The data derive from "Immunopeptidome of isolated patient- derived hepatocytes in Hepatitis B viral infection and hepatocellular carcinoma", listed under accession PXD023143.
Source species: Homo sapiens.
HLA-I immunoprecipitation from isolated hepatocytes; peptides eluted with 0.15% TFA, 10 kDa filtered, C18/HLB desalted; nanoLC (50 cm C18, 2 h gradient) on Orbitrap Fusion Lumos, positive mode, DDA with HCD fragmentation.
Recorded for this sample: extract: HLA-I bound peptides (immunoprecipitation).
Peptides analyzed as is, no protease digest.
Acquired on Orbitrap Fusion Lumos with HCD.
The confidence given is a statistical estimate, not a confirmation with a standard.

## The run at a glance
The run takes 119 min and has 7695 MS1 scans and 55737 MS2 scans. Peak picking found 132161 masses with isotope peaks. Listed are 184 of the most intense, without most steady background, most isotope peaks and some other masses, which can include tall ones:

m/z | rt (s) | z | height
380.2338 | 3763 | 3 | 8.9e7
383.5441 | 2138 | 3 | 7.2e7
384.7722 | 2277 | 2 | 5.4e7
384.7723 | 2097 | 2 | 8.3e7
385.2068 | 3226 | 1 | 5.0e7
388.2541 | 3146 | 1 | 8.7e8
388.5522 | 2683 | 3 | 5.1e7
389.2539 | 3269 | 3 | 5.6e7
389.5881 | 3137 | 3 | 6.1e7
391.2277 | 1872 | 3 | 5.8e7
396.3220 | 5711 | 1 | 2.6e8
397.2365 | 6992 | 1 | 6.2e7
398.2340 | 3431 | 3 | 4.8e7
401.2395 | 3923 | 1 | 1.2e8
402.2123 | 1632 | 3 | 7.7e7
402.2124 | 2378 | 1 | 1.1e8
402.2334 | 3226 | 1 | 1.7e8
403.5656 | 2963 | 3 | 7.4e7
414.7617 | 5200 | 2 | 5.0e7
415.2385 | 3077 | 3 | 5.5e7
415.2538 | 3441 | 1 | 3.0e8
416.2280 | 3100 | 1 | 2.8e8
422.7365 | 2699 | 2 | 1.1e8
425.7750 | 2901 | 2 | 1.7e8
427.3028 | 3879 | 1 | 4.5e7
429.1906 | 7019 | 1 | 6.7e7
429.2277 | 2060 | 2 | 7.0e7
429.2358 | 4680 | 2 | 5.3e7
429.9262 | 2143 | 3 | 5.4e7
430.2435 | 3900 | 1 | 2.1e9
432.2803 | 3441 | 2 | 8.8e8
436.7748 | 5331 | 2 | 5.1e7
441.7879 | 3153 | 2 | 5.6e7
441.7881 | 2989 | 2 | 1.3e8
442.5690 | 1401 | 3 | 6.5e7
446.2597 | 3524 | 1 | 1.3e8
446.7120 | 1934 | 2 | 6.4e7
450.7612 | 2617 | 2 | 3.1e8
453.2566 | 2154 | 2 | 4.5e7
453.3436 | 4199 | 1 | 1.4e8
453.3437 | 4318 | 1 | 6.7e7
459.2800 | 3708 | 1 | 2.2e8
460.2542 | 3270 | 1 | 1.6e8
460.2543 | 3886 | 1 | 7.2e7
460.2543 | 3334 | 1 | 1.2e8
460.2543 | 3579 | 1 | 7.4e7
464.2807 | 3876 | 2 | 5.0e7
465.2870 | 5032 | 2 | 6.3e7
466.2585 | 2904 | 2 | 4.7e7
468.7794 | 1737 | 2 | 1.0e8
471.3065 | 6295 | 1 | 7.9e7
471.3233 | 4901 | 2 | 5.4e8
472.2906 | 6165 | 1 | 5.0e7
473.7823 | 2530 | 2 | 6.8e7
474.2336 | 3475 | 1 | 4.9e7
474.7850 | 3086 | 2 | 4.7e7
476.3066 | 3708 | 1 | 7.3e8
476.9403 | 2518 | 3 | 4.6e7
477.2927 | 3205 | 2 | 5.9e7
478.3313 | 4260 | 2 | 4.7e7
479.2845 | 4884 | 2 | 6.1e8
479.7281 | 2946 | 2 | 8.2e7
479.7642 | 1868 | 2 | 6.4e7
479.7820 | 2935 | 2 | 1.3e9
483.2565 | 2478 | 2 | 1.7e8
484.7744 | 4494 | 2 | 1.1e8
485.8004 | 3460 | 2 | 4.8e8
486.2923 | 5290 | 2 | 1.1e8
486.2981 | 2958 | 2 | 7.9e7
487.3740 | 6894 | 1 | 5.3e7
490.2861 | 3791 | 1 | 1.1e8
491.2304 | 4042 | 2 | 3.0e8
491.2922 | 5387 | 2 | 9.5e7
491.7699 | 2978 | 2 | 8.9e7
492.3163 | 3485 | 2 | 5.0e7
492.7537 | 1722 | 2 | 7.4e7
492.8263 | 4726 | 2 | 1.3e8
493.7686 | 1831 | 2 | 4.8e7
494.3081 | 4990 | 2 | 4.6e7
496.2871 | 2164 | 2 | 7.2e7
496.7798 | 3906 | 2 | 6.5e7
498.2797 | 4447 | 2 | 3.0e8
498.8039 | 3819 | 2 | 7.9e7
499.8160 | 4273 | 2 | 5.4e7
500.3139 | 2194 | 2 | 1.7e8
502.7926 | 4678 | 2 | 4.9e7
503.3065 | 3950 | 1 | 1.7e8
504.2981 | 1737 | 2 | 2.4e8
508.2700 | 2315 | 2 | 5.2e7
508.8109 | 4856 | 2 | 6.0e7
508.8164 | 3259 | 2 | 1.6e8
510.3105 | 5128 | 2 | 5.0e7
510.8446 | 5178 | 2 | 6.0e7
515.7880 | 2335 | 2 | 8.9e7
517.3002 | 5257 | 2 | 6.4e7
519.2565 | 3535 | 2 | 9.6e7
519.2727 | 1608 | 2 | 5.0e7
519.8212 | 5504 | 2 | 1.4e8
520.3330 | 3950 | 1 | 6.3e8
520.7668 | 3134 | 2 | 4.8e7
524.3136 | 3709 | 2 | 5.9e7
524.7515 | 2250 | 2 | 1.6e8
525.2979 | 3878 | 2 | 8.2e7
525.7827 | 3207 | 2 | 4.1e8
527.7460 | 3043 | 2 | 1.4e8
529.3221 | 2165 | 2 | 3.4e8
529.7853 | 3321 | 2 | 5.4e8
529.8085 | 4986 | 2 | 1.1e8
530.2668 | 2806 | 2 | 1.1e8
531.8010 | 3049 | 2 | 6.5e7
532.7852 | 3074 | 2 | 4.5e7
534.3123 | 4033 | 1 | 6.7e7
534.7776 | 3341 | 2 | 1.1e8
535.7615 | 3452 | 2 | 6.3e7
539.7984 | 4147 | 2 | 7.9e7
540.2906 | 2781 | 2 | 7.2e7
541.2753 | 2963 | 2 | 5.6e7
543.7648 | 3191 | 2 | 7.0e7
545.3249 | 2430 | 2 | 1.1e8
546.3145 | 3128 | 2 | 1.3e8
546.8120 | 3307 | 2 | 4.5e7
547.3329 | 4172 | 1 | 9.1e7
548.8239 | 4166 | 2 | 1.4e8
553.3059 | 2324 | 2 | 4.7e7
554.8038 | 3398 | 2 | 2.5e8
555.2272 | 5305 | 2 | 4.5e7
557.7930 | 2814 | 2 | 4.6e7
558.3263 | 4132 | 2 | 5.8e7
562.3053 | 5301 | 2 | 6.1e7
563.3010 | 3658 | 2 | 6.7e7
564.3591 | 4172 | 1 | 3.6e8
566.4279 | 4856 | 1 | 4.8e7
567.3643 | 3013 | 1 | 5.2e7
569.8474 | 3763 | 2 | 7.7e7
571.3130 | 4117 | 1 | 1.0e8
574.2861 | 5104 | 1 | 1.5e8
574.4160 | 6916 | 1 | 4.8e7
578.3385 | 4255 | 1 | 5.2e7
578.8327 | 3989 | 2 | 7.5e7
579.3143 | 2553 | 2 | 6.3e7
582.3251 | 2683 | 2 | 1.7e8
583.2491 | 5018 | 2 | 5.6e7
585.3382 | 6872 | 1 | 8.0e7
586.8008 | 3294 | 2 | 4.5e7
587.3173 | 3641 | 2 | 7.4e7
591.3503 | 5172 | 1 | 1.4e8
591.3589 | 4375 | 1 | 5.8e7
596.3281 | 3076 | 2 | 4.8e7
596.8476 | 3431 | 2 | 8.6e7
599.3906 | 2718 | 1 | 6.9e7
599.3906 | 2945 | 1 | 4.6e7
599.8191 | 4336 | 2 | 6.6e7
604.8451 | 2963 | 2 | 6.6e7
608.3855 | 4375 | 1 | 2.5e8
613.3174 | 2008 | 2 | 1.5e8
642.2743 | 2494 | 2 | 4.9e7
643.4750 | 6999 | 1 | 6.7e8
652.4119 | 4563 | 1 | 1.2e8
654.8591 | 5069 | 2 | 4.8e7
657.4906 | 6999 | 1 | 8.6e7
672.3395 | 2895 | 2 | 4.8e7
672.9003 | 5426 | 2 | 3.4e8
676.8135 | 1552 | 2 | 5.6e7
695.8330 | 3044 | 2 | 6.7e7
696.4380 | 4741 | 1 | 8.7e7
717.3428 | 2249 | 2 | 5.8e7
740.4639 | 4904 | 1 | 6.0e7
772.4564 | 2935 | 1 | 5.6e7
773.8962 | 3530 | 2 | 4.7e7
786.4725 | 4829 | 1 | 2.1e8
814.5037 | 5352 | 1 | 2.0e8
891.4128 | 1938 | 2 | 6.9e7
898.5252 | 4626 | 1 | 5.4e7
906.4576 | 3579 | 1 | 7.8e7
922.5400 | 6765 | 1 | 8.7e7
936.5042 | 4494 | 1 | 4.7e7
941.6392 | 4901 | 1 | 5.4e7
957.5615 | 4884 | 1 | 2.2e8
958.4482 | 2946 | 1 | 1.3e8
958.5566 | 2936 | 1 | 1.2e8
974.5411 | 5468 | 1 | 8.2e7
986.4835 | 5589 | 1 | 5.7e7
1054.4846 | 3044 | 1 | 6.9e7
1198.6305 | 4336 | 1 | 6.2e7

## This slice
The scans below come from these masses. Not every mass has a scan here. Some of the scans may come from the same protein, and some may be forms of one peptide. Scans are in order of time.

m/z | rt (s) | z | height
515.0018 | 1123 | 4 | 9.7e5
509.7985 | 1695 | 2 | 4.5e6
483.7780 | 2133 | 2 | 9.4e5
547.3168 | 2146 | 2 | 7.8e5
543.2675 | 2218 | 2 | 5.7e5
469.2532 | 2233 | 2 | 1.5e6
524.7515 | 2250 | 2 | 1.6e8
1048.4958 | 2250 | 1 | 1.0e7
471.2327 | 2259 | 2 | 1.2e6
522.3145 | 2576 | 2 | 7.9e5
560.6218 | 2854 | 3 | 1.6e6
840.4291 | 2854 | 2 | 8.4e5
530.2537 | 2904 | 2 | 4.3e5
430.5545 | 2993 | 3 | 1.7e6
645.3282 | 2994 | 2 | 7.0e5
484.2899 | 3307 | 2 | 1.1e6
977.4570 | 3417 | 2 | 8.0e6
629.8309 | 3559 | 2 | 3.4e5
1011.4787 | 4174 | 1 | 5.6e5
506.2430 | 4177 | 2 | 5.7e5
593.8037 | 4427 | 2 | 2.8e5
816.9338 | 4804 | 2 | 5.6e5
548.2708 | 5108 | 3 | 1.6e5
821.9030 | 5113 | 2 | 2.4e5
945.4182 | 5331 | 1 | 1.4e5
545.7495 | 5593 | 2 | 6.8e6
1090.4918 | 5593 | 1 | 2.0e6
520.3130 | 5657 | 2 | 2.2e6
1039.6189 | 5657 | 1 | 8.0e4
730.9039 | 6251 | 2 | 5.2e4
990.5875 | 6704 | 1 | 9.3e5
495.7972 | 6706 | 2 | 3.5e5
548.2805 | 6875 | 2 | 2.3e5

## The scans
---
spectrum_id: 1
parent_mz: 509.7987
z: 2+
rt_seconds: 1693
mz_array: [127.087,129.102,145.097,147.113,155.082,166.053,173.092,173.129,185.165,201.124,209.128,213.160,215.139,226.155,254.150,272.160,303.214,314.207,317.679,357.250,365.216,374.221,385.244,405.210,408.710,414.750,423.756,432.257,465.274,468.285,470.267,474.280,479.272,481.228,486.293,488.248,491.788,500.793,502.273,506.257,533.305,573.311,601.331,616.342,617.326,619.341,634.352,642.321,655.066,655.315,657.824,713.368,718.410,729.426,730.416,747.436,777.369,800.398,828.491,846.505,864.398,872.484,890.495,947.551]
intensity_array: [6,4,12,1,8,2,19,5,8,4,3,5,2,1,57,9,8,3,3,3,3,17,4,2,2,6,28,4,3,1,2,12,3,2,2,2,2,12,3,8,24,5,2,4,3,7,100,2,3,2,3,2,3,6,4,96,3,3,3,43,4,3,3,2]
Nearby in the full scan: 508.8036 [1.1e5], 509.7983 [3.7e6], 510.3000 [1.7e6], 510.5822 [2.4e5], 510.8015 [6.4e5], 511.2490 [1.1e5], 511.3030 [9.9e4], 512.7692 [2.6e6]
Peptide candidates:
1. ATVLTTERK (confidence 0.99)
Fragment assignments: 129.102 y1-H2O+, 145.097 a2+, 147.113 y1+, 155.082 b2-H2O+, 173.092 b2+, 173.129 internal TV-CO, 185.165 internal VL-CO, 201.124 internal TV, 213.160 internal VL, 215.139 internal LT, 254.150 b3-H2O+, 272.160 b3+, 303.214 y2+, 314.207 internal TVL, 317.679 y5++, 357.250 a4+, 365.216 y6-H2O++, 374.221 y6++, 385.244 b4+, 414.750 y7-H2O++, 423.756 y7++, 432.257 y3+, 465.274 y8-H2O++, 468.285 b5-H2O+, 474.280 y8++, 486.293 b5+, 488.248 internal TTER, 500.793 parent-H2O++, 533.305 y4+, 616.342 y5-H2O+, 617.326 y5-NH3+, 634.352 y5+, 729.426 y6-H2O+, 730.416 y6-NH3+, 747.436 y6+, 828.491 y7-H2O+, 846.505 y7+, 872.484 b8+, 947.551 y8+

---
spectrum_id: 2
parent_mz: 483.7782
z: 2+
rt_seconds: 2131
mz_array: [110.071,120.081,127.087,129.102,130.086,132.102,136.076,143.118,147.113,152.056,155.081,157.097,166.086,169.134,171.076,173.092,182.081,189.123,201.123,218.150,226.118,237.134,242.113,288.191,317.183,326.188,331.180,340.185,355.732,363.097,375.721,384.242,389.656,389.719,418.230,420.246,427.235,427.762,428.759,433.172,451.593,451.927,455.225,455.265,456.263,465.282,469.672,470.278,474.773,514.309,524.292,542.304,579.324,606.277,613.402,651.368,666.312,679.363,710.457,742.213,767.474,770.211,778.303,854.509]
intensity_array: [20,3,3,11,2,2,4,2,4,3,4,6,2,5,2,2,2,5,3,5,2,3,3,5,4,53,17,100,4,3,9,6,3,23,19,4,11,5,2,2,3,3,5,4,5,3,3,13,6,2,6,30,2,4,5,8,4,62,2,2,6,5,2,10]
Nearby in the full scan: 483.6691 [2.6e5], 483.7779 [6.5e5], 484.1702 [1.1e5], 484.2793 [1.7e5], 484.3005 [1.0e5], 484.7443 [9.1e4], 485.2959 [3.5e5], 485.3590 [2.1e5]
Peptide candidates:
1. RQVASHVGL (confidence 0.99)
Fragment assignments: 110.071 Imm-H, 129.102 internal VG-CO, 132.102 y1+, 157.097 internal VG, 189.123 y2+, 237.134 internal HV, 288.191 y3+, 331.180 b6-H2O++, 340.185 b6++, 389.719 b7++, 418.230 b8++, 474.773 parent-H2O++, 514.309 a5+, 524.292 b5-H2O+, 542.304 b5+, 651.368 a6+, 679.363 b6+

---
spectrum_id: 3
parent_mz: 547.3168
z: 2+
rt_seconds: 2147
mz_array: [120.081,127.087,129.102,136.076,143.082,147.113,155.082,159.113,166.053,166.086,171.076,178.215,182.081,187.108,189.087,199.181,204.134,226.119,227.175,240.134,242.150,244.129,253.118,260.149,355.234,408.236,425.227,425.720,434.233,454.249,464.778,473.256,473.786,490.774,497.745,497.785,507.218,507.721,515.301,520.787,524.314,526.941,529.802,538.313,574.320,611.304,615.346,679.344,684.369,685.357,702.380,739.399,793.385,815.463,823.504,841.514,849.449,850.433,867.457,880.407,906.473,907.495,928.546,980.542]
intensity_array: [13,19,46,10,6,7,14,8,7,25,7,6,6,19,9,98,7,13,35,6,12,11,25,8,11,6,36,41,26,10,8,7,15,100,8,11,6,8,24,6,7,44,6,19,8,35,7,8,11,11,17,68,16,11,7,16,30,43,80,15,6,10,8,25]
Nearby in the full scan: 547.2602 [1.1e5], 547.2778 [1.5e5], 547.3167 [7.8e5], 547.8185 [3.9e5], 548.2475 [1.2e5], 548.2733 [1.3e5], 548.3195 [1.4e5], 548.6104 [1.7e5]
Peptide candidates:
1. ILQKKETSF (confidence 0.99)
Fragment assignments: 120.081 Imm-F, 166.086 y1+, 171.076 internal TS-H2O, 189.087 internal TS, 199.181 a2+, 227.175 b2+, 242.150 internal LQ, 253.118 y2+, 355.234 b3+, 425.227 y7-H2O++, 425.720 y7-NH3++, 434.233 y7++, 464.778 b8++, 490.774 y8++, 538.313 parent-H2O++, 611.304 y5+, 739.399 y6+, 823.504 b7-H2O+, 841.514 b7+, 849.449 y7-H2O+, 850.433 y7-NH3+, 867.457 y7+, 928.546 b8+, 980.542 y8+

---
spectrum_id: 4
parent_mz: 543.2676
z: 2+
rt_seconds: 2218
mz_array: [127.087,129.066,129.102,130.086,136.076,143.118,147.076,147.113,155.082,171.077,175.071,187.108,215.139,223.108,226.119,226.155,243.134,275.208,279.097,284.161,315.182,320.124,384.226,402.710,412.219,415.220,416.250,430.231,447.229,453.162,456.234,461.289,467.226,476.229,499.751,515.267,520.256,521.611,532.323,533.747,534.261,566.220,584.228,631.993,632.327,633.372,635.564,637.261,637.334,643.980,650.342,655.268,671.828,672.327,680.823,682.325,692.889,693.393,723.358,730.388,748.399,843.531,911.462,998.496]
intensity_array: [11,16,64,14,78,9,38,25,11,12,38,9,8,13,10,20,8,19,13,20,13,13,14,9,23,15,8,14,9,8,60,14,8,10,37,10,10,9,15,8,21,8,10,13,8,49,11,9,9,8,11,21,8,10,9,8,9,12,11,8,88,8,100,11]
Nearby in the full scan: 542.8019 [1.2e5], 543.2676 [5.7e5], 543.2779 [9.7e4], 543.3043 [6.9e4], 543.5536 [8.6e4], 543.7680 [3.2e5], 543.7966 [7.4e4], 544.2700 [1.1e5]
Peptide candidates:
1. SSYDTAWKK (confidence 0.99)
Fragment assignments: 129.102 y1-H2O+, 130.086 y1-NH3+, 136.076 Imm-Y, 147.076 a2+, 147.113 y1+, 175.071 b2+, 275.208 y2+, 279.097 internal YD, 315.182 internal WK, 320.124 b3-H2O+, 447.229 y7-H2O++, 453.162 b4+, 456.234 y7++, 461.289 y3+, 499.751 y8++, 532.323 y4+, 534.261 parent-H2O++, 633.372 y5+, 730.388 y6-H2O+, 748.399 y6+, 911.462 y7+, 998.496 y8+

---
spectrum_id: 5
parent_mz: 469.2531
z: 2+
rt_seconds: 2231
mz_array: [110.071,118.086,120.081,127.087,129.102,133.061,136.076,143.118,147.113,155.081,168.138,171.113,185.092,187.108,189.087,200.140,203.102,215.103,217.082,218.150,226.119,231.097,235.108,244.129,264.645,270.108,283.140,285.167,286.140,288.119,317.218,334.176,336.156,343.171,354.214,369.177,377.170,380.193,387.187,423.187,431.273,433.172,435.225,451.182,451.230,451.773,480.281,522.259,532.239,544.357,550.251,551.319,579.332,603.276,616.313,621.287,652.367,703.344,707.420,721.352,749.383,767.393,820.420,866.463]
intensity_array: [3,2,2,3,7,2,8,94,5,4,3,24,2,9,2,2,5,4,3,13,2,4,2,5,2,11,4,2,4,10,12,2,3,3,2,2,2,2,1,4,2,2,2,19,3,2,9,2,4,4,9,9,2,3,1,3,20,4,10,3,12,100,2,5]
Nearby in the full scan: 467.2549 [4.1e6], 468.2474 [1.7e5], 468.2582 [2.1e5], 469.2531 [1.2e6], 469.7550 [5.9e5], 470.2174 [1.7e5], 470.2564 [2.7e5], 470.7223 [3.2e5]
Peptide candidates:
1. AVDTAYVAK (confidence 0.99)
Fragment assignments: 129.102 y1-H2O+, 136.076 Imm-Y, 143.118 a2+, 147.113 y1+, 171.113 b2+, 187.108 internal VD-CO, 189.087 internal DT-CO, 200.140 y2-H2O+, 215.103 internal VD, 217.082 internal DT, 218.150 y2+, 235.108 internal AY, 270.108 internal DTA-H2O, 286.140 b3+, 288.119 internal DTA, 317.218 y3+, 334.176 internal AYV, 336.156 internal TAY, 369.177 b4-H2O+, 387.187 b4+, 435.225 internal TAYV, 451.182 internal DTAY, 480.281 y4+, 551.319 y5+, 603.276 b6-H2O+, 621.287 b6+, 652.367 y6+, 749.383 y7-H2O+, 767.393 y7+, 866.463 y8+

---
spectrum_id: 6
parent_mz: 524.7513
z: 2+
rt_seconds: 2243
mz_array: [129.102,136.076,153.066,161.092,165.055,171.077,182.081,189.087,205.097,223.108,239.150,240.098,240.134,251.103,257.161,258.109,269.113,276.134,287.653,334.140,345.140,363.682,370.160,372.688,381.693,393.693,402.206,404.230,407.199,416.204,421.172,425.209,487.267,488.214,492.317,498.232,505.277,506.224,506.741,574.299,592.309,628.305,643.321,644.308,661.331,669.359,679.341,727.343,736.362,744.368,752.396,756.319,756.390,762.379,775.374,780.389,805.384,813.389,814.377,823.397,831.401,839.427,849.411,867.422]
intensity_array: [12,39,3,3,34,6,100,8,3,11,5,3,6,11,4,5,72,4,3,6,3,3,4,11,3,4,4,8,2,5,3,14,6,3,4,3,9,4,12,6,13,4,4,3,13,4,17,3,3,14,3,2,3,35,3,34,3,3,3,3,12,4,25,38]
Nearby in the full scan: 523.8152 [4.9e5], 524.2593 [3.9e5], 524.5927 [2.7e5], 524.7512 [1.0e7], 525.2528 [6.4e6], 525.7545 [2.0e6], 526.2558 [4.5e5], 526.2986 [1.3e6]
Peptide candidates:
1. KQFTSSTSY (confidence 0.99)
Fragment assignments: 136.076 Imm-Y, 161.092 internal TS-CO, 171.077 internal TS-H2O, 182.081 y1+, 189.087 internal TS, 239.150 b2-H2O+, 240.134 b2-NH3+, 251.103 y2-H2O+, 257.161 b2+, 269.113 y2+, 276.134 internal QF, 287.653 b5-H2O++, 370.160 y3+, 381.693 b7-H2O++, 404.230 b3+, 425.209 b8-H2O++, 487.267 b4-H2O+, 505.277 b4+, 574.299 b5-H2O+, 592.309 b5+, 661.331 b6-H2O+, 679.341 b6+, 752.396 a7+, 762.379 b7-H2O+, 780.389 b7+, 839.427 a8+, 849.411 b8-H2O+, 867.422 b8+

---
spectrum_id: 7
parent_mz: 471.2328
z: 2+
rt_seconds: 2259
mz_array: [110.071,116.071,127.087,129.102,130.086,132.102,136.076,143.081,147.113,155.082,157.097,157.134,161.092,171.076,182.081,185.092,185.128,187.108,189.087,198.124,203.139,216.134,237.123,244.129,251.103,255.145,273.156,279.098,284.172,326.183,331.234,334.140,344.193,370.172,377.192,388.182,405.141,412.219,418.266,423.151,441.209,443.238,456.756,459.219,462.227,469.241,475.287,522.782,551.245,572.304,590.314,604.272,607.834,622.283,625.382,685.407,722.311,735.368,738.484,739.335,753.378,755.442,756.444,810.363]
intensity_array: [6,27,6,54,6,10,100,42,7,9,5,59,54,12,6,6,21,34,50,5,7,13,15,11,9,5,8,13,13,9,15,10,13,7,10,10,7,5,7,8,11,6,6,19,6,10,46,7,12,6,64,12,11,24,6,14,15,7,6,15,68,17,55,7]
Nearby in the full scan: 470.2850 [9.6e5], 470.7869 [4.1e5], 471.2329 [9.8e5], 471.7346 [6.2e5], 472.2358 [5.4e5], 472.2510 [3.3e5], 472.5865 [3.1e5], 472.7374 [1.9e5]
Peptide candidates:
1. STYDGSKAL (confidence 0.99)
Fragment assignments: 132.102 y1+, 136.076 Imm-Y, 161.092 a2+, 171.076 b2-H2O+, 185.128 y2-H2O+, 189.087 b2+, 198.124 internal SK-H2O, 203.139 y2+, 216.134 internal SK, 251.103 internal YD-CO, 255.145 internal GSK-H2O, 273.156 internal GSK, 279.098 internal YD, 331.234 y3+, 334.140 b3-H2O+, 344.193 internal GSKA, 377.192 y7++, 388.182 internal DGSK, 418.266 y4+, 423.151 internal YDGS, 462.227 parent-H2O++, 475.287 y5+, 572.304 y6-H2O+, 590.314 y6+, 735.368 y7-H2O+, 753.378 y7+, 810.363 b8+

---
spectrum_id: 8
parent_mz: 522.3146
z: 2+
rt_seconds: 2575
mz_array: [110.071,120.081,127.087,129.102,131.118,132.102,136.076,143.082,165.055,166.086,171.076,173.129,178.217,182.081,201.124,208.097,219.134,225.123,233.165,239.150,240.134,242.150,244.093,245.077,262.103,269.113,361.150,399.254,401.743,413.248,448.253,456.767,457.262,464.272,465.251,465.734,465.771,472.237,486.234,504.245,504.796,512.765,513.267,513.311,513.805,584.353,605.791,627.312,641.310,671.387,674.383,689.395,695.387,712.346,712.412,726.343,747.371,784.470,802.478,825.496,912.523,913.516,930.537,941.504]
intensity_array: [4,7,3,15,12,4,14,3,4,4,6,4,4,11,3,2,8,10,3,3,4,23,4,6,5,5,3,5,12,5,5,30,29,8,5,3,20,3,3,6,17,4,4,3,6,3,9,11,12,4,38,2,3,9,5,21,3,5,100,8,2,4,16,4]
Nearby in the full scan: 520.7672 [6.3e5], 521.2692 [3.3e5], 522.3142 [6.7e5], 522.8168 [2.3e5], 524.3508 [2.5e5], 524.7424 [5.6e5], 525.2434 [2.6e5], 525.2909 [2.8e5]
Peptide candidates:
1. IQKGRELSL (confidence 0.99)
Fragment assignments: 132.102 y1+, 201.124 y2-H2O+, 219.134 y2+, 225.123 b2-NH3+, 242.150 b2+, 401.743 y7++, 413.248 b7++, 448.253 b8-NH3++, 456.767 b8++, 457.262 y8-NH3++, 465.771 y8++, 513.311 parent-H2O++, 513.805 parent-NH3++, 674.383 y6+, 695.387 b6-NH3+, 712.412 b6+, 784.470 y7-H2O+, 802.478 y7+, 825.496 b7+, 912.523 b8+, 913.516 y8-NH3+, 930.537 y8+

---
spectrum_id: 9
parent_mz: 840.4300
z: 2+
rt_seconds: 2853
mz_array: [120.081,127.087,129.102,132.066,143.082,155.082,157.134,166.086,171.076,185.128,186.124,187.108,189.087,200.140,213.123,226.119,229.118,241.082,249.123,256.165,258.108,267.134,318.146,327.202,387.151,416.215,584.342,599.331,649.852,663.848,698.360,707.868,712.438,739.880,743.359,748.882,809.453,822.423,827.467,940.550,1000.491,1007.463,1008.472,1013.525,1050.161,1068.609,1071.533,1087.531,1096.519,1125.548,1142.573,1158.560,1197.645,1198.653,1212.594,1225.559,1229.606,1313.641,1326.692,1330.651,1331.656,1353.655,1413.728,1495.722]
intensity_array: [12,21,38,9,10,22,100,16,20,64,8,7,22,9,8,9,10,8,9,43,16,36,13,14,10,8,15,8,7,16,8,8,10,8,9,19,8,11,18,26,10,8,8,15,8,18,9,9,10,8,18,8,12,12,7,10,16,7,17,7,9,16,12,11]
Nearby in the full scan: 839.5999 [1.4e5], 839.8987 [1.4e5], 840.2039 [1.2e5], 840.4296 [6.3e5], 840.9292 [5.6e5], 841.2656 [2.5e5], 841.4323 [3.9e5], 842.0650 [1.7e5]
Peptide candidates:
1. AIAAKEKDIQEESTF (confidence 0.99)
Fragment assignments: 120.081 Imm-F, 143.082 internal AA, 157.134 a2+, 166.086 y1+, 171.076 internal ST-H2O, 185.128 b2+, 189.087 internal ST, 200.140 internal AK, 229.118 internal DI, 249.123 y2-H2O+, 256.165 b3+, 258.108 internal QE, 267.134 y2+, 327.202 b4+, 387.151 internal QEE, 584.342 b6+, 599.331 b11++, 663.848 b12++, 698.360 b13-H2O++, 712.438 b7+, 748.882 b14-H2O++, 809.453 b8-H2O+, 827.467 b8+, 940.550 b9+, 1068.609 b10+, 1096.519 y9+, 1197.645 b11+, 1198.653 b11+ isotope, 1225.559 y10+, 1326.692 b12+, 1353.655 y11+, 1413.728 b13+, 1495.722 y13+

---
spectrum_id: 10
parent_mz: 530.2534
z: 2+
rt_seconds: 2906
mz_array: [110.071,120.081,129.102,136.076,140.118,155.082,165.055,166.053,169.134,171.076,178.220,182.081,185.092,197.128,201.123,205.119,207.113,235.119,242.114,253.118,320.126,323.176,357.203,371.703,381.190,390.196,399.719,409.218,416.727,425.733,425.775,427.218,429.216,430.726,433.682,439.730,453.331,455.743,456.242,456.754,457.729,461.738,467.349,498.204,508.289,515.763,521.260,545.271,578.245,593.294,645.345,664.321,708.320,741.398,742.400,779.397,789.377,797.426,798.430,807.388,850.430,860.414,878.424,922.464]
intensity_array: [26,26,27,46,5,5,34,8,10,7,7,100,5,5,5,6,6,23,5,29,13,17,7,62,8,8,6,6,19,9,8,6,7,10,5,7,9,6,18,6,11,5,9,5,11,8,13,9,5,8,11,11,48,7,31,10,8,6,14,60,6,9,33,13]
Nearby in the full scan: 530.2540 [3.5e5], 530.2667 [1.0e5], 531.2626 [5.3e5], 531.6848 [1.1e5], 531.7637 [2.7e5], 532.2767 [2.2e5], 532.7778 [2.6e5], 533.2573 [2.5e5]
Peptide candidates:
1. KTAEYDVAY (confidence 0.99)
Fragment assignments: 136.076 Imm-Y, 182.081 y1+, 253.118 y2+, 593.294 b5+, 708.320 b6+, 779.397 a7+, 789.377 b7-H2O+, 807.388 b7+, 850.430 a8+, 860.414 b8-H2O+, 878.424 b8+

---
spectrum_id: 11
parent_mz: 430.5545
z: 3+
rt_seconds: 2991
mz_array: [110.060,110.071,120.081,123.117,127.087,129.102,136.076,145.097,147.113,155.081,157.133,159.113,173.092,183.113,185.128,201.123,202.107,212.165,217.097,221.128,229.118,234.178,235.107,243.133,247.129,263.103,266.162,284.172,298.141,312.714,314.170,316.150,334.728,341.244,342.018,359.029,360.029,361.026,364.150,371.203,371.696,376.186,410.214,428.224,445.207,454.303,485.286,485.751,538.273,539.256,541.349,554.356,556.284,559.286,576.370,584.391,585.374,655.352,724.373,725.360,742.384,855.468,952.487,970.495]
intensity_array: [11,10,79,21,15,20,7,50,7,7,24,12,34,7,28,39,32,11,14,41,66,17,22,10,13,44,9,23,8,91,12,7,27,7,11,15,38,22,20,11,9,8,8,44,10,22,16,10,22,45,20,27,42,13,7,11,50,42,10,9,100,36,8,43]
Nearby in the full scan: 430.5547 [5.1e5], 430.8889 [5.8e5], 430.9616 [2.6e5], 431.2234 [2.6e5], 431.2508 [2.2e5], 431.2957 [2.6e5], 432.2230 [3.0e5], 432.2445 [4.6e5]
Peptide candidates:
1. ATFDLSVQGSHK (confidence 0.99)
Fragment assignments: 110.071 Imm-H, 120.081 Imm-F, 129.102 y1-H2O+, 145.097 a2+, 147.113 y1+, 155.081 b2-H2O+, 173.092 b2+, 183.113 internal LS-H2O, 201.123 internal LS, 229.118 internal DL, 235.107 internal FD-CO, 263.103 internal FD, 266.162 y2-H2O+, 284.172 y2+, 298.141 internal DLS-H2O, 316.150 internal DLS, 364.150 internal TFD, 371.203 y3+, 371.696 y7++, 376.186 internal FDL, 410.214 y4-H2O+, 428.224 y4+, 485.751 y9++, 538.273 y5-H2O+, 539.256 y5-NH3+, 556.284 y5+, 559.286 y10++, 655.352 y6+, 724.373 y7-H2O+, 725.360 y7-NH3+, 742.384 y7+, 855.468 y8+, 952.487 y9-H2O+, 970.495 y9+

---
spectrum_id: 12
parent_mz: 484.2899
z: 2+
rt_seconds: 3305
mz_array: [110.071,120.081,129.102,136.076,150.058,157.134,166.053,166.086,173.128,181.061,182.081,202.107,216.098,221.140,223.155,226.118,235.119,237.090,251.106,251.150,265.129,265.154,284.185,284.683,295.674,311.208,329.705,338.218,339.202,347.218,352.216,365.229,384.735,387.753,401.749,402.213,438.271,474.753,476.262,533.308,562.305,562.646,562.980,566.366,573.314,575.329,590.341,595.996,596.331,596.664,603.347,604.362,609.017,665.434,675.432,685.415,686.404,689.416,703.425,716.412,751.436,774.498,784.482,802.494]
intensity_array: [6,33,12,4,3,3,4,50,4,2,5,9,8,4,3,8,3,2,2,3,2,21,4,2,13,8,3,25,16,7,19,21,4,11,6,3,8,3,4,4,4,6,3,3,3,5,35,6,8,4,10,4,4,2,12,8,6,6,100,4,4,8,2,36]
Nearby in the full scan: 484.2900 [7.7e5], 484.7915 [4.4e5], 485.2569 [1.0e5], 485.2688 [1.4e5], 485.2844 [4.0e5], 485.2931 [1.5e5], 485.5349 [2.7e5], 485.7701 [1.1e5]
Peptide candidates:
1. KVHPGAIVF (confidence 0.99)
Fragment assignments: 110.071 Imm-H, 120.081 Imm-F, 166.086 y1+, 226.118 internal PGA, 235.119 internal HP, 251.150 b5-H2O++, 265.154 y2+, 295.674 b6++, 339.202 internal PGAI, 347.218 b3-H2O+, 352.216 b7++, 365.229 b3+, 401.749 b8++, 438.271 internal PGAIV, 573.314 b6-NH3+, 590.341 b6+, 603.347 y6+, 675.432 a7+, 685.415 b7-H2O+, 686.404 b7-NH3+, 703.425 b7+, 774.498 a8+, 784.482 b8-H2O+, 802.494 b8+

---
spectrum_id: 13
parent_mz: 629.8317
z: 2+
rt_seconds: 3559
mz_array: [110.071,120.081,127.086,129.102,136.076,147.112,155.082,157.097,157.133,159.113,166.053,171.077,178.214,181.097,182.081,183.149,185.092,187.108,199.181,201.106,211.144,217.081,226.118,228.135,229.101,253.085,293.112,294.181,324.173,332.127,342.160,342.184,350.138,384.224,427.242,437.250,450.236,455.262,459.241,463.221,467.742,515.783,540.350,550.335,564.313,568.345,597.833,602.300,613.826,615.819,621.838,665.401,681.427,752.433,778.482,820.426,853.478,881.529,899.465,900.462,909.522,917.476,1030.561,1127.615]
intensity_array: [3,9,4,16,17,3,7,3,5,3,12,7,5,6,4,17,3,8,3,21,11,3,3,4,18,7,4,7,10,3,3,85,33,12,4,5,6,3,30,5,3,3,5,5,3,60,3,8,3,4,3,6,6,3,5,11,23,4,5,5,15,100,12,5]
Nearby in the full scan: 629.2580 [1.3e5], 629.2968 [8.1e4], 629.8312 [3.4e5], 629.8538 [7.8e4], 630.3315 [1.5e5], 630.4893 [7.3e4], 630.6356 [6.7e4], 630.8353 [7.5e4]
Peptide candidates:
1. MPLPGTKALPSM[Oxidation] (confidence 0.99)
Fragment assignments: 127.086 internal PG-CO, 155.082 internal PG, 157.097 internal PS-CO, 166.053 y1+, 183.149 internal PL-CO, 185.092 internal PS, 201.106 a2+, 211.144 internal PL, 229.101 b2+, 253.085 y2+, 324.173 b3-H2O+, 332.127 y3-H2O+, 342.184 b3+, 350.138 y3+, 384.224 internal PGTK, 427.242 y9-CH4SO++, 450.236 y9-H2O++, 455.262 b9++, 459.241 y9++, 463.221 y4+, 515.783 y10++, 564.313 y11++, 568.345 internal PGTKAL, 597.833 parent-CH4SO++, 820.426 y8+, 853.478 y9-CH4SO+, 881.529 a9+, 899.465 y9-H2O+, 900.462 y9-H2O+ isotope, 909.522 b9+, 917.476 y9+, 1030.561 y10+, 1127.615 y11+

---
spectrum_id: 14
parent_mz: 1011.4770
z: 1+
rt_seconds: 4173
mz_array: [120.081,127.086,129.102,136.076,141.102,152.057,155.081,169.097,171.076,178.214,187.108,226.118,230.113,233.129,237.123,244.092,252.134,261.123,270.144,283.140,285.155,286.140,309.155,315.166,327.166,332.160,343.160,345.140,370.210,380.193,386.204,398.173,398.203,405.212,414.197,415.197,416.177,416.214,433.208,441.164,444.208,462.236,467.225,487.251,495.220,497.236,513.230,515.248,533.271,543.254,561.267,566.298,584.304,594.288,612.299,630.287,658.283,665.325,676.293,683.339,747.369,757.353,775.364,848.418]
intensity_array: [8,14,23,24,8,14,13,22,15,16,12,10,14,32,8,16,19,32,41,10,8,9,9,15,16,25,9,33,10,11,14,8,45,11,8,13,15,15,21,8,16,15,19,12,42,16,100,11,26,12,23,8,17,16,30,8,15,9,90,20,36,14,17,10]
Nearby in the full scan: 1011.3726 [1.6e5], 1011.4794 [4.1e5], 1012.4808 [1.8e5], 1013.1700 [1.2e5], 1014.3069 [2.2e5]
Peptide candidates:
1. YPATGADVAF (confidence 0.99)
Fragment assignments: 120.081 Imm-F, 136.076 Imm-Y, 230.113 internal ATG, 233.129 a2+, 237.123 y2+, 244.092 internal GAD, 252.134 internal PAT-H2O, 261.123 b2+, 270.144 internal PAT, 286.140 internal ADV, 327.166 internal PATG, 332.160 b3+, 343.160 internal GADV, 345.140 internal TGAD, 398.203 internal PATGA, 405.212 a4+, 433.208 b4+, 513.230 internal PATGAD, 533.271 a6+, 543.254 b6-H2O+, 561.267 b6+, 658.283 b7-H2O+, 676.293 b7+, 747.369 a8+, 757.353 b8-H2O+, 775.364 b8+, 848.418 y9+

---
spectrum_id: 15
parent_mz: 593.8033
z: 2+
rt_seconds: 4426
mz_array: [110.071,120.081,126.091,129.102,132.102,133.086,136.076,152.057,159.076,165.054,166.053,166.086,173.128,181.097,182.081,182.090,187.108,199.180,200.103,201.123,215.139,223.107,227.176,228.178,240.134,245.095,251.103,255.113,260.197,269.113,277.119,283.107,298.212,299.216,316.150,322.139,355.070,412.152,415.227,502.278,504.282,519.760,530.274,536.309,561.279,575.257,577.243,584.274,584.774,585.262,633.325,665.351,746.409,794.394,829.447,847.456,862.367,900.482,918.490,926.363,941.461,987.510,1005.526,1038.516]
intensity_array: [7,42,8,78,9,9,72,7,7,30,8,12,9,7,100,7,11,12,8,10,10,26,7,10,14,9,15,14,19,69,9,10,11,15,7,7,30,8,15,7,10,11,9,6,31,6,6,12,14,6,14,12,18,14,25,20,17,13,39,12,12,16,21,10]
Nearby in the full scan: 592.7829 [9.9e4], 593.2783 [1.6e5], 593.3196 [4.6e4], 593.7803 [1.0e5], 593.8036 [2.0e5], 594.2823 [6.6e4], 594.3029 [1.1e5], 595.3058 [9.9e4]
Peptide candidates:
1. KLFDELTASY (confidence 0.99)
Fragment assignments: 120.081 Imm-F, 136.076 Imm-Y, 159.076 internal AS, 182.081 y1+, 215.139 internal LT, 251.103 y2-H2O+, 269.113 y2+, 322.139 y3-H2O+, 415.227 b7-H2O++, 504.282 b4+, 633.325 b5+, 746.409 b6+, 829.447 b7-H2O+, 847.456 b7+, 900.482 b8-H2O+, 918.490 b8+, 987.510 b9-H2O+, 1005.526 b9+
Probably mixed in: M[Oxidation]PFEEFEKL, charge 2, m/z 593.28; its peaks: 132.102 y1+, 245.095 b2+, 260.197 y2+, 536.309 y4+, 665.351 y5+, 794.394 y6+, 926.363 b7+, 941.461 y7+, 1038.516 y8+

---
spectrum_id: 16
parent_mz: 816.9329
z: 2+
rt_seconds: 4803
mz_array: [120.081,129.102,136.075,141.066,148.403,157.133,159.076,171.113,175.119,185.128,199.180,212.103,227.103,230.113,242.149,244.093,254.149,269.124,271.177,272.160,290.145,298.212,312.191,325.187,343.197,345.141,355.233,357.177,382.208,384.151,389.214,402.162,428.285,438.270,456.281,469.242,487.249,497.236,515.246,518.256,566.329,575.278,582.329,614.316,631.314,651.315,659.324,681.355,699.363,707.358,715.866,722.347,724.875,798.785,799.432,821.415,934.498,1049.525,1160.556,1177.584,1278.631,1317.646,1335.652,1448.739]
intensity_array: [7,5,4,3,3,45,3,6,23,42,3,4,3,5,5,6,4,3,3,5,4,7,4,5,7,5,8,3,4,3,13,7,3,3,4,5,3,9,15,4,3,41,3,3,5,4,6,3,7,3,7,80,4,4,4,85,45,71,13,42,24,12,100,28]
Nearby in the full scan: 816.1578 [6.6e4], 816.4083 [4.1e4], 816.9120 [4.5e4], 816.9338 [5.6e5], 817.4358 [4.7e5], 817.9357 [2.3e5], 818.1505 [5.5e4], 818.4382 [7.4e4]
Peptide candidates:
1. AIIGTQDIVFGEVDR (confidence 0.99)
Fragment assignments: 120.081 Imm-F, 141.066 internal GT-H2O, 157.133 a2+, 159.076 internal GT, 171.113 internal IG, 175.119 y1+, 185.128 b2+, 212.103 internal TQ-H2O, 230.113 internal TQ, 244.093 internal QD, 254.149 internal IGT-H2O, 272.160 internal IGT, 290.145 y2+, 298.212 b3+, 345.141 internal TQD, 355.233 b4+, 357.177 internal QDI, 389.214 y3+, 402.162 internal GTQD, 428.285 a5+, 438.270 b5-H2O+, 456.281 b5+, 518.256 y4+, 566.329 b6-H2O+, 575.278 y5+, 659.324 y12-H2O++, 681.355 b7-H2O+, 699.363 b7+, 715.866 y13-H2O++, 722.347 y6+, 724.875 y13++, 821.415 y7+, 934.498 y8+, 1049.525 y9+, 1160.556 y10-NH3+, 1177.584 y10+, 1278.631 y11+, 1317.646 y12-H2O+, 1335.652 y12+, 1448.739 y13+

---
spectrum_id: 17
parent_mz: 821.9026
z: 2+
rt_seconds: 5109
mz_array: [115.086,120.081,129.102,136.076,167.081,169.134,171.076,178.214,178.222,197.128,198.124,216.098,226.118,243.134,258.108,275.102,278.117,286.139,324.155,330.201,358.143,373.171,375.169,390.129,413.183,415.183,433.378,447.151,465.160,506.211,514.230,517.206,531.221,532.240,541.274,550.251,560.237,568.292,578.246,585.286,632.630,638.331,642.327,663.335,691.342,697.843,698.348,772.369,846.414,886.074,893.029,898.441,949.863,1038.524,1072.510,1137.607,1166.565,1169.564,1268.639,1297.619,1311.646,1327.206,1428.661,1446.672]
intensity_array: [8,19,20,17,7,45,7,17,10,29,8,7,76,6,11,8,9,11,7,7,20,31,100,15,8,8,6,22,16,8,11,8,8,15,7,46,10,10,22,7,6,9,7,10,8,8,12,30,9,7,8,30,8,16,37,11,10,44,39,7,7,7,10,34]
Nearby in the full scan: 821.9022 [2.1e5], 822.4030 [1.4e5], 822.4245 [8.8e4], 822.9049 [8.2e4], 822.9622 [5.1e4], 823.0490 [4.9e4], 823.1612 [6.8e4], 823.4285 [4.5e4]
Peptide candidates:
1. VPPEWKALTDMPQM (confidence 0.90)
Fragment assignments: 169.134 a2+, 197.128 b2+, 278.117 y2+, 324.155 internal PPE, 358.143 y3-NH3+, 375.169 y3+, 413.183 internal PEW, 506.211 y4+, 541.274 internal PEWK, 638.331 internal PPEWK, 772.369 y13++, 1137.607 b10+, 1268.639 b11+, 1428.661 y12-H2O+, 1446.672 y12+

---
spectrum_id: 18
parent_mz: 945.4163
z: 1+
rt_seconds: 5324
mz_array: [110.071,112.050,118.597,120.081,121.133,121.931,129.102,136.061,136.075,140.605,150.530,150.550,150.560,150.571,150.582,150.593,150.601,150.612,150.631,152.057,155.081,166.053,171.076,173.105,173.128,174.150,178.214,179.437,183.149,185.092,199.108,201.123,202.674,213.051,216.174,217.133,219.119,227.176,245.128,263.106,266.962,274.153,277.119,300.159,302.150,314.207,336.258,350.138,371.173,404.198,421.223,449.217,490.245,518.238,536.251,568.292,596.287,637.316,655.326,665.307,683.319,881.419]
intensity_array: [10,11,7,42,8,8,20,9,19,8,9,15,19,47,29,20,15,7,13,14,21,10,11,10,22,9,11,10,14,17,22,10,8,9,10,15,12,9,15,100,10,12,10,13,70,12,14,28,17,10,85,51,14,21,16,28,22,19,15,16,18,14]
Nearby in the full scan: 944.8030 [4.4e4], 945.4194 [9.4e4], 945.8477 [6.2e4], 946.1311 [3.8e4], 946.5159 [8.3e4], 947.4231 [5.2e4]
Peptide candidates:
1. FPGFFSPM[Oxidation] (confidence 0.99)
Fragment assignments: 120.081 Imm-F, 166.053 y1+, 199.108 y2-CH4SO+, 217.133 a2+, 245.128 b2+, 263.106 y2+, 274.153 a3+, 302.150 b3+, 350.138 y3+, 421.223 a4+, 449.217 b4+, 536.251 internal PGFFS, 568.292 a5+, 596.287 b5+, 655.326 a6+, 665.307 b6-H2O+, 683.319 b6+, 881.419 parent-CH4SO+

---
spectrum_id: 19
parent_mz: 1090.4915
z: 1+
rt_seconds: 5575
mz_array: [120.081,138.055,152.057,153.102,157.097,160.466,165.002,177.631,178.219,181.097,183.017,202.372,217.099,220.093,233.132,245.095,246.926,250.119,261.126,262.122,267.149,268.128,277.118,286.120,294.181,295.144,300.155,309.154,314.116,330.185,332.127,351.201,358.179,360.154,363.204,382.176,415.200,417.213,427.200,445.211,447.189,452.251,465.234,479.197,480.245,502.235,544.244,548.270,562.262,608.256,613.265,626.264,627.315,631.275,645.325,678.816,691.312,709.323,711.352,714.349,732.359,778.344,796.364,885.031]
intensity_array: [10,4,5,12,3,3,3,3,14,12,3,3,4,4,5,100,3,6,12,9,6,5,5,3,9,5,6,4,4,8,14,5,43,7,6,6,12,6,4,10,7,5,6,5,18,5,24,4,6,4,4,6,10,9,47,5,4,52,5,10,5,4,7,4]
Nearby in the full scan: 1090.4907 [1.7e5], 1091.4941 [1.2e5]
Peptide candidates:
1. FFSPM[Oxidation]LGEF (confidence 0.99)
Fragment assignments: 120.081 Imm-F, 267.149 a2+, 277.118 y2-H2O+, 295.144 b2+, 382.176 b3+, 465.234 y4+, 548.270 y5-CH4SO+, 562.262 b5-CH4SO+, 608.256 b5-H2O+, 626.264 b5+, 645.325 y6-CH4SO+, 691.312 y6-H2O+, 709.323 y6+, 732.359 y7-CH4SO+, 796.364 b7+

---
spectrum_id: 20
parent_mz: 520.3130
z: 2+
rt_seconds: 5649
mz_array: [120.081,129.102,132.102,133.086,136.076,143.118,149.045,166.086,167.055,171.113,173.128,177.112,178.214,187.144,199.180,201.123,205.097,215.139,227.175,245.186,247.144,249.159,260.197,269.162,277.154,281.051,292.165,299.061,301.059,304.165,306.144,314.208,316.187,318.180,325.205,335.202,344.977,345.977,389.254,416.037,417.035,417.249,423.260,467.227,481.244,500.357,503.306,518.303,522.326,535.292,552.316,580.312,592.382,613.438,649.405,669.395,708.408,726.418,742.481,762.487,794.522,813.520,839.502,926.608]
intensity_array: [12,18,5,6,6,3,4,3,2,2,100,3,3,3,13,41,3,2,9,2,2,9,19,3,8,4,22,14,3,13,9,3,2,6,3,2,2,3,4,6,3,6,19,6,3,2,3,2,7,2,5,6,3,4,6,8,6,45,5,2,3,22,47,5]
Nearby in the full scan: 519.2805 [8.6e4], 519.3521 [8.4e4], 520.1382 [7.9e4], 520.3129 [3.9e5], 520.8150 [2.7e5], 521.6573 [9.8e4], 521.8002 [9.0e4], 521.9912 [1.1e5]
Peptide candidates:
1. SLLGFVYKL (confidence 0.99)
Fragment assignments: 120.081 Imm-F, 132.102 y1+, 136.076 Imm-Y, 143.118 internal LG-CO, 171.113 internal LG, 173.128 a2+, 199.180 internal LL-CO, 201.123 b2+, 205.097 internal GF, 227.175 internal LL, 247.144 internal FV, 260.197 y2+, 292.165 internal YK, 304.165 internal GFV, 314.208 b3+, 318.180 internal LGF, 335.202 y5++, 417.249 internal LGFV, 423.260 y3+, 467.227 internal GFVY, 522.326 y4+, 669.395 y5+, 726.418 y6+, 839.502 y7+

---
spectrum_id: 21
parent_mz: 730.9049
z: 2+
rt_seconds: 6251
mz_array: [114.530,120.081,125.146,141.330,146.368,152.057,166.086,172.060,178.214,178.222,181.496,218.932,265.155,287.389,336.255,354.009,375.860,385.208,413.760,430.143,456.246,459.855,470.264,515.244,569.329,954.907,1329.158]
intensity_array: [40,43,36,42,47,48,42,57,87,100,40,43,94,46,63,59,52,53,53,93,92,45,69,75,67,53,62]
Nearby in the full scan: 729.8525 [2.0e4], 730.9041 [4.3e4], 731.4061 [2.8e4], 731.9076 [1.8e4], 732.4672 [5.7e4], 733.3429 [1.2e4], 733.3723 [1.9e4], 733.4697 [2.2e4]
Peptide candidates:
1. ADVVAIIGTQDIVF (confidence 0.90)
Fragment assignments: 120.081 Imm-F, 166.086 y1+, 265.155 y2+, 385.208 b4+, 456.246 b5+, 569.329 b6+

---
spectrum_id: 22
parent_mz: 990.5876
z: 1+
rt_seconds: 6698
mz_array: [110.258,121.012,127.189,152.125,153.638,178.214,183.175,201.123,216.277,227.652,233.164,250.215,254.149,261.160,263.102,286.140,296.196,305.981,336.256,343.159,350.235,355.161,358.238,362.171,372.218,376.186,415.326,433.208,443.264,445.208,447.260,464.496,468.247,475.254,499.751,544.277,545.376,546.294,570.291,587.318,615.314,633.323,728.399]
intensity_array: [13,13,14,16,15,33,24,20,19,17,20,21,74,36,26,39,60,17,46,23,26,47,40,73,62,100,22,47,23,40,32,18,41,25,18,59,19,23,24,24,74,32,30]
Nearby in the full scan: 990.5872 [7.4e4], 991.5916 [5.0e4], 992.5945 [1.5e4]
Peptide candidates:
1. IFDVASIIL (confidence 0.95)
Fragment assignments: 233.164 a2+, 261.160 b2+, 286.140 internal DVA, 362.171 internal FDV, 376.186 b3+, 433.208 internal FDVA, 447.260 a4+, 475.254 b4+, 546.294 b5+, 615.314 b6-H2O+, 633.323 b6+, 728.399 b7-H2O+

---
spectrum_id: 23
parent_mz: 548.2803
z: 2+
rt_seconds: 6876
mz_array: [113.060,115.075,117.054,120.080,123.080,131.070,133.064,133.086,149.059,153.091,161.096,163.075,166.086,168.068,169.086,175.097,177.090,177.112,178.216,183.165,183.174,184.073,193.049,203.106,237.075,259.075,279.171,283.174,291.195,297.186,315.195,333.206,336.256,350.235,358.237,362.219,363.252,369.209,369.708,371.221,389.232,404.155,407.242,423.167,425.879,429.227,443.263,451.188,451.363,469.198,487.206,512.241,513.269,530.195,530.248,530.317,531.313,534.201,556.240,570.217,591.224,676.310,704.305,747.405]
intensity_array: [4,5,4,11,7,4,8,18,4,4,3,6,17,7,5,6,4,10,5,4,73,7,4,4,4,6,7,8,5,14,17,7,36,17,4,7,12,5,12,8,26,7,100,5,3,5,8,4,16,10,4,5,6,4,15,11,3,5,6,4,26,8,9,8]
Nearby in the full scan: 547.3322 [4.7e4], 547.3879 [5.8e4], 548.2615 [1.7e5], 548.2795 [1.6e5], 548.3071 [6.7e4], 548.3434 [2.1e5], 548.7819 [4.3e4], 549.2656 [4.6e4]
Peptide candidates:
1. [Gln->pyro-Glu]-QM[Oxidation]FQGIILF (confidence 0.90)
Fragment assignments: 120.080 Imm-F, 166.086 y1+, 259.075 b2+, 279.171 y2+, 534.201 b4+, 591.224 b5+, 676.310 a6+, 704.305 b6+

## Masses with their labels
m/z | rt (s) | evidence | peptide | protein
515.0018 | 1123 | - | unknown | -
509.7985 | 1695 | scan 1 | ATVLTTERK | PRPF19
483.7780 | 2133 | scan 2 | RQVASHVGL | PRPF19
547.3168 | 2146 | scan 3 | ILQKKETSF | SYNRG
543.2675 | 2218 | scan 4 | SSYDTAWKK | SMG1
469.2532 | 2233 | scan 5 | AVDTAYVAK | YIF1A
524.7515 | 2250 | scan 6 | KQFTSSTSY | FGA
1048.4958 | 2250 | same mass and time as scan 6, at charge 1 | KQFTSSTSY | FGA
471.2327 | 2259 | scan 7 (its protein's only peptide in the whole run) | STYDGSKAL | IGFBP1 (rests on one peptide)
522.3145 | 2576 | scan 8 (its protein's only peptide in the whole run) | IQKGRELSL | CPVL (rests on one peptide)
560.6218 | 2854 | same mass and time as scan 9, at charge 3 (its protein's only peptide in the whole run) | AIAAKEKDIQEESTF | LRPPRC (rests on one peptide)
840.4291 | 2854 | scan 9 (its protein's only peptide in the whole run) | AIAAKEKDIQEESTF | LRPPRC (rests on one peptide)
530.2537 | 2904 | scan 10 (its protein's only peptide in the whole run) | KTAEYDVAY | COL6A1 (rests on one peptide)
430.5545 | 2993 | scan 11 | ATFDLSVQGSHK | SYNRG
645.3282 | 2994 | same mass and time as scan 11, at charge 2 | ATFDLSVQGSHK | SYNRG
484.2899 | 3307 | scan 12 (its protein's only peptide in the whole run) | KVHPGAIVF | DPY19L1 (rests on one peptide)
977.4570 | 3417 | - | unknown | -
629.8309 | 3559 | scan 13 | MPLPGTKALPSM[Oxidation] | SYNRG
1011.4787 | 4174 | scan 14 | YPATGADVAF | YIF1A
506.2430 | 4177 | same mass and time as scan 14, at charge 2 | YPATGADVAF | YIF1A
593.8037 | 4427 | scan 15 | KLFDELTASY | PPP2R5B
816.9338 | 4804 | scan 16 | AIIGTQDIVFGEVDR | NDUFS2
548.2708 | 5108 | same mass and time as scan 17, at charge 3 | VPPEWKALTDMPQM | FGA
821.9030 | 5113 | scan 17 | VPPEWKALTDMPQM | FGA
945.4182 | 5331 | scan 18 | FPGFFSPM[Oxidation] | FGA
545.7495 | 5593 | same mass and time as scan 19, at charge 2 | FFSPM[Oxidation]LGEF | FGA
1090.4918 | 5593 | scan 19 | FFSPM[Oxidation]LGEF | FGA
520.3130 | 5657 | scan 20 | SLLGFVYKL | IFIT1
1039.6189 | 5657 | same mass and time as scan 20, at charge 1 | SLLGFVYKL | IFIT1
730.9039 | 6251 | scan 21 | ADVVAIIGTQDIVF | NDUFS2
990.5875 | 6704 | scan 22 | IFDVASIIL | TRRAP
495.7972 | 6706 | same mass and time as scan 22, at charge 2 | IFDVASIIL | TRRAP
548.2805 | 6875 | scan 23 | [Gln->pyro-Glu]-QM[Oxidation]FQGIILF | SPCS1

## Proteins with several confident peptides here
- Scans 1 and 2: 2 peptides of Pre-mRNA-processing factor 19 (PRPF19, Q9UMS4). These scans cover residues 180-188 and 208-216 of its 504 residues.
- Scans 3, 11 and 13: 3 peptides of Synergin gamma (SYNRG, Q9UMZ2). These scans cover residues 500-511, 925-933 and 1060-1071 of its 1314 residues.
- Scans 5 and 14: 2 peptides of Protein YIF1A (YIF1A, O95070). These scans cover residues 40-49 and 96-104 of its 293 residues.
- Scans 6, 17, 18 and 19: 4 peptides of Fibrinogen alpha chain (FGA, P02671). These scans cover residues 244-257, 529-540 and 581-589 of its 866 residues.
- Scans 16 and 21: 2 peptides of NADH dehydrogenase [ubiquinone] iron-sulfur protein 2, mitochondrial (NDUFS2, O75306). These scans cover residues 445-463 of its 463 residues.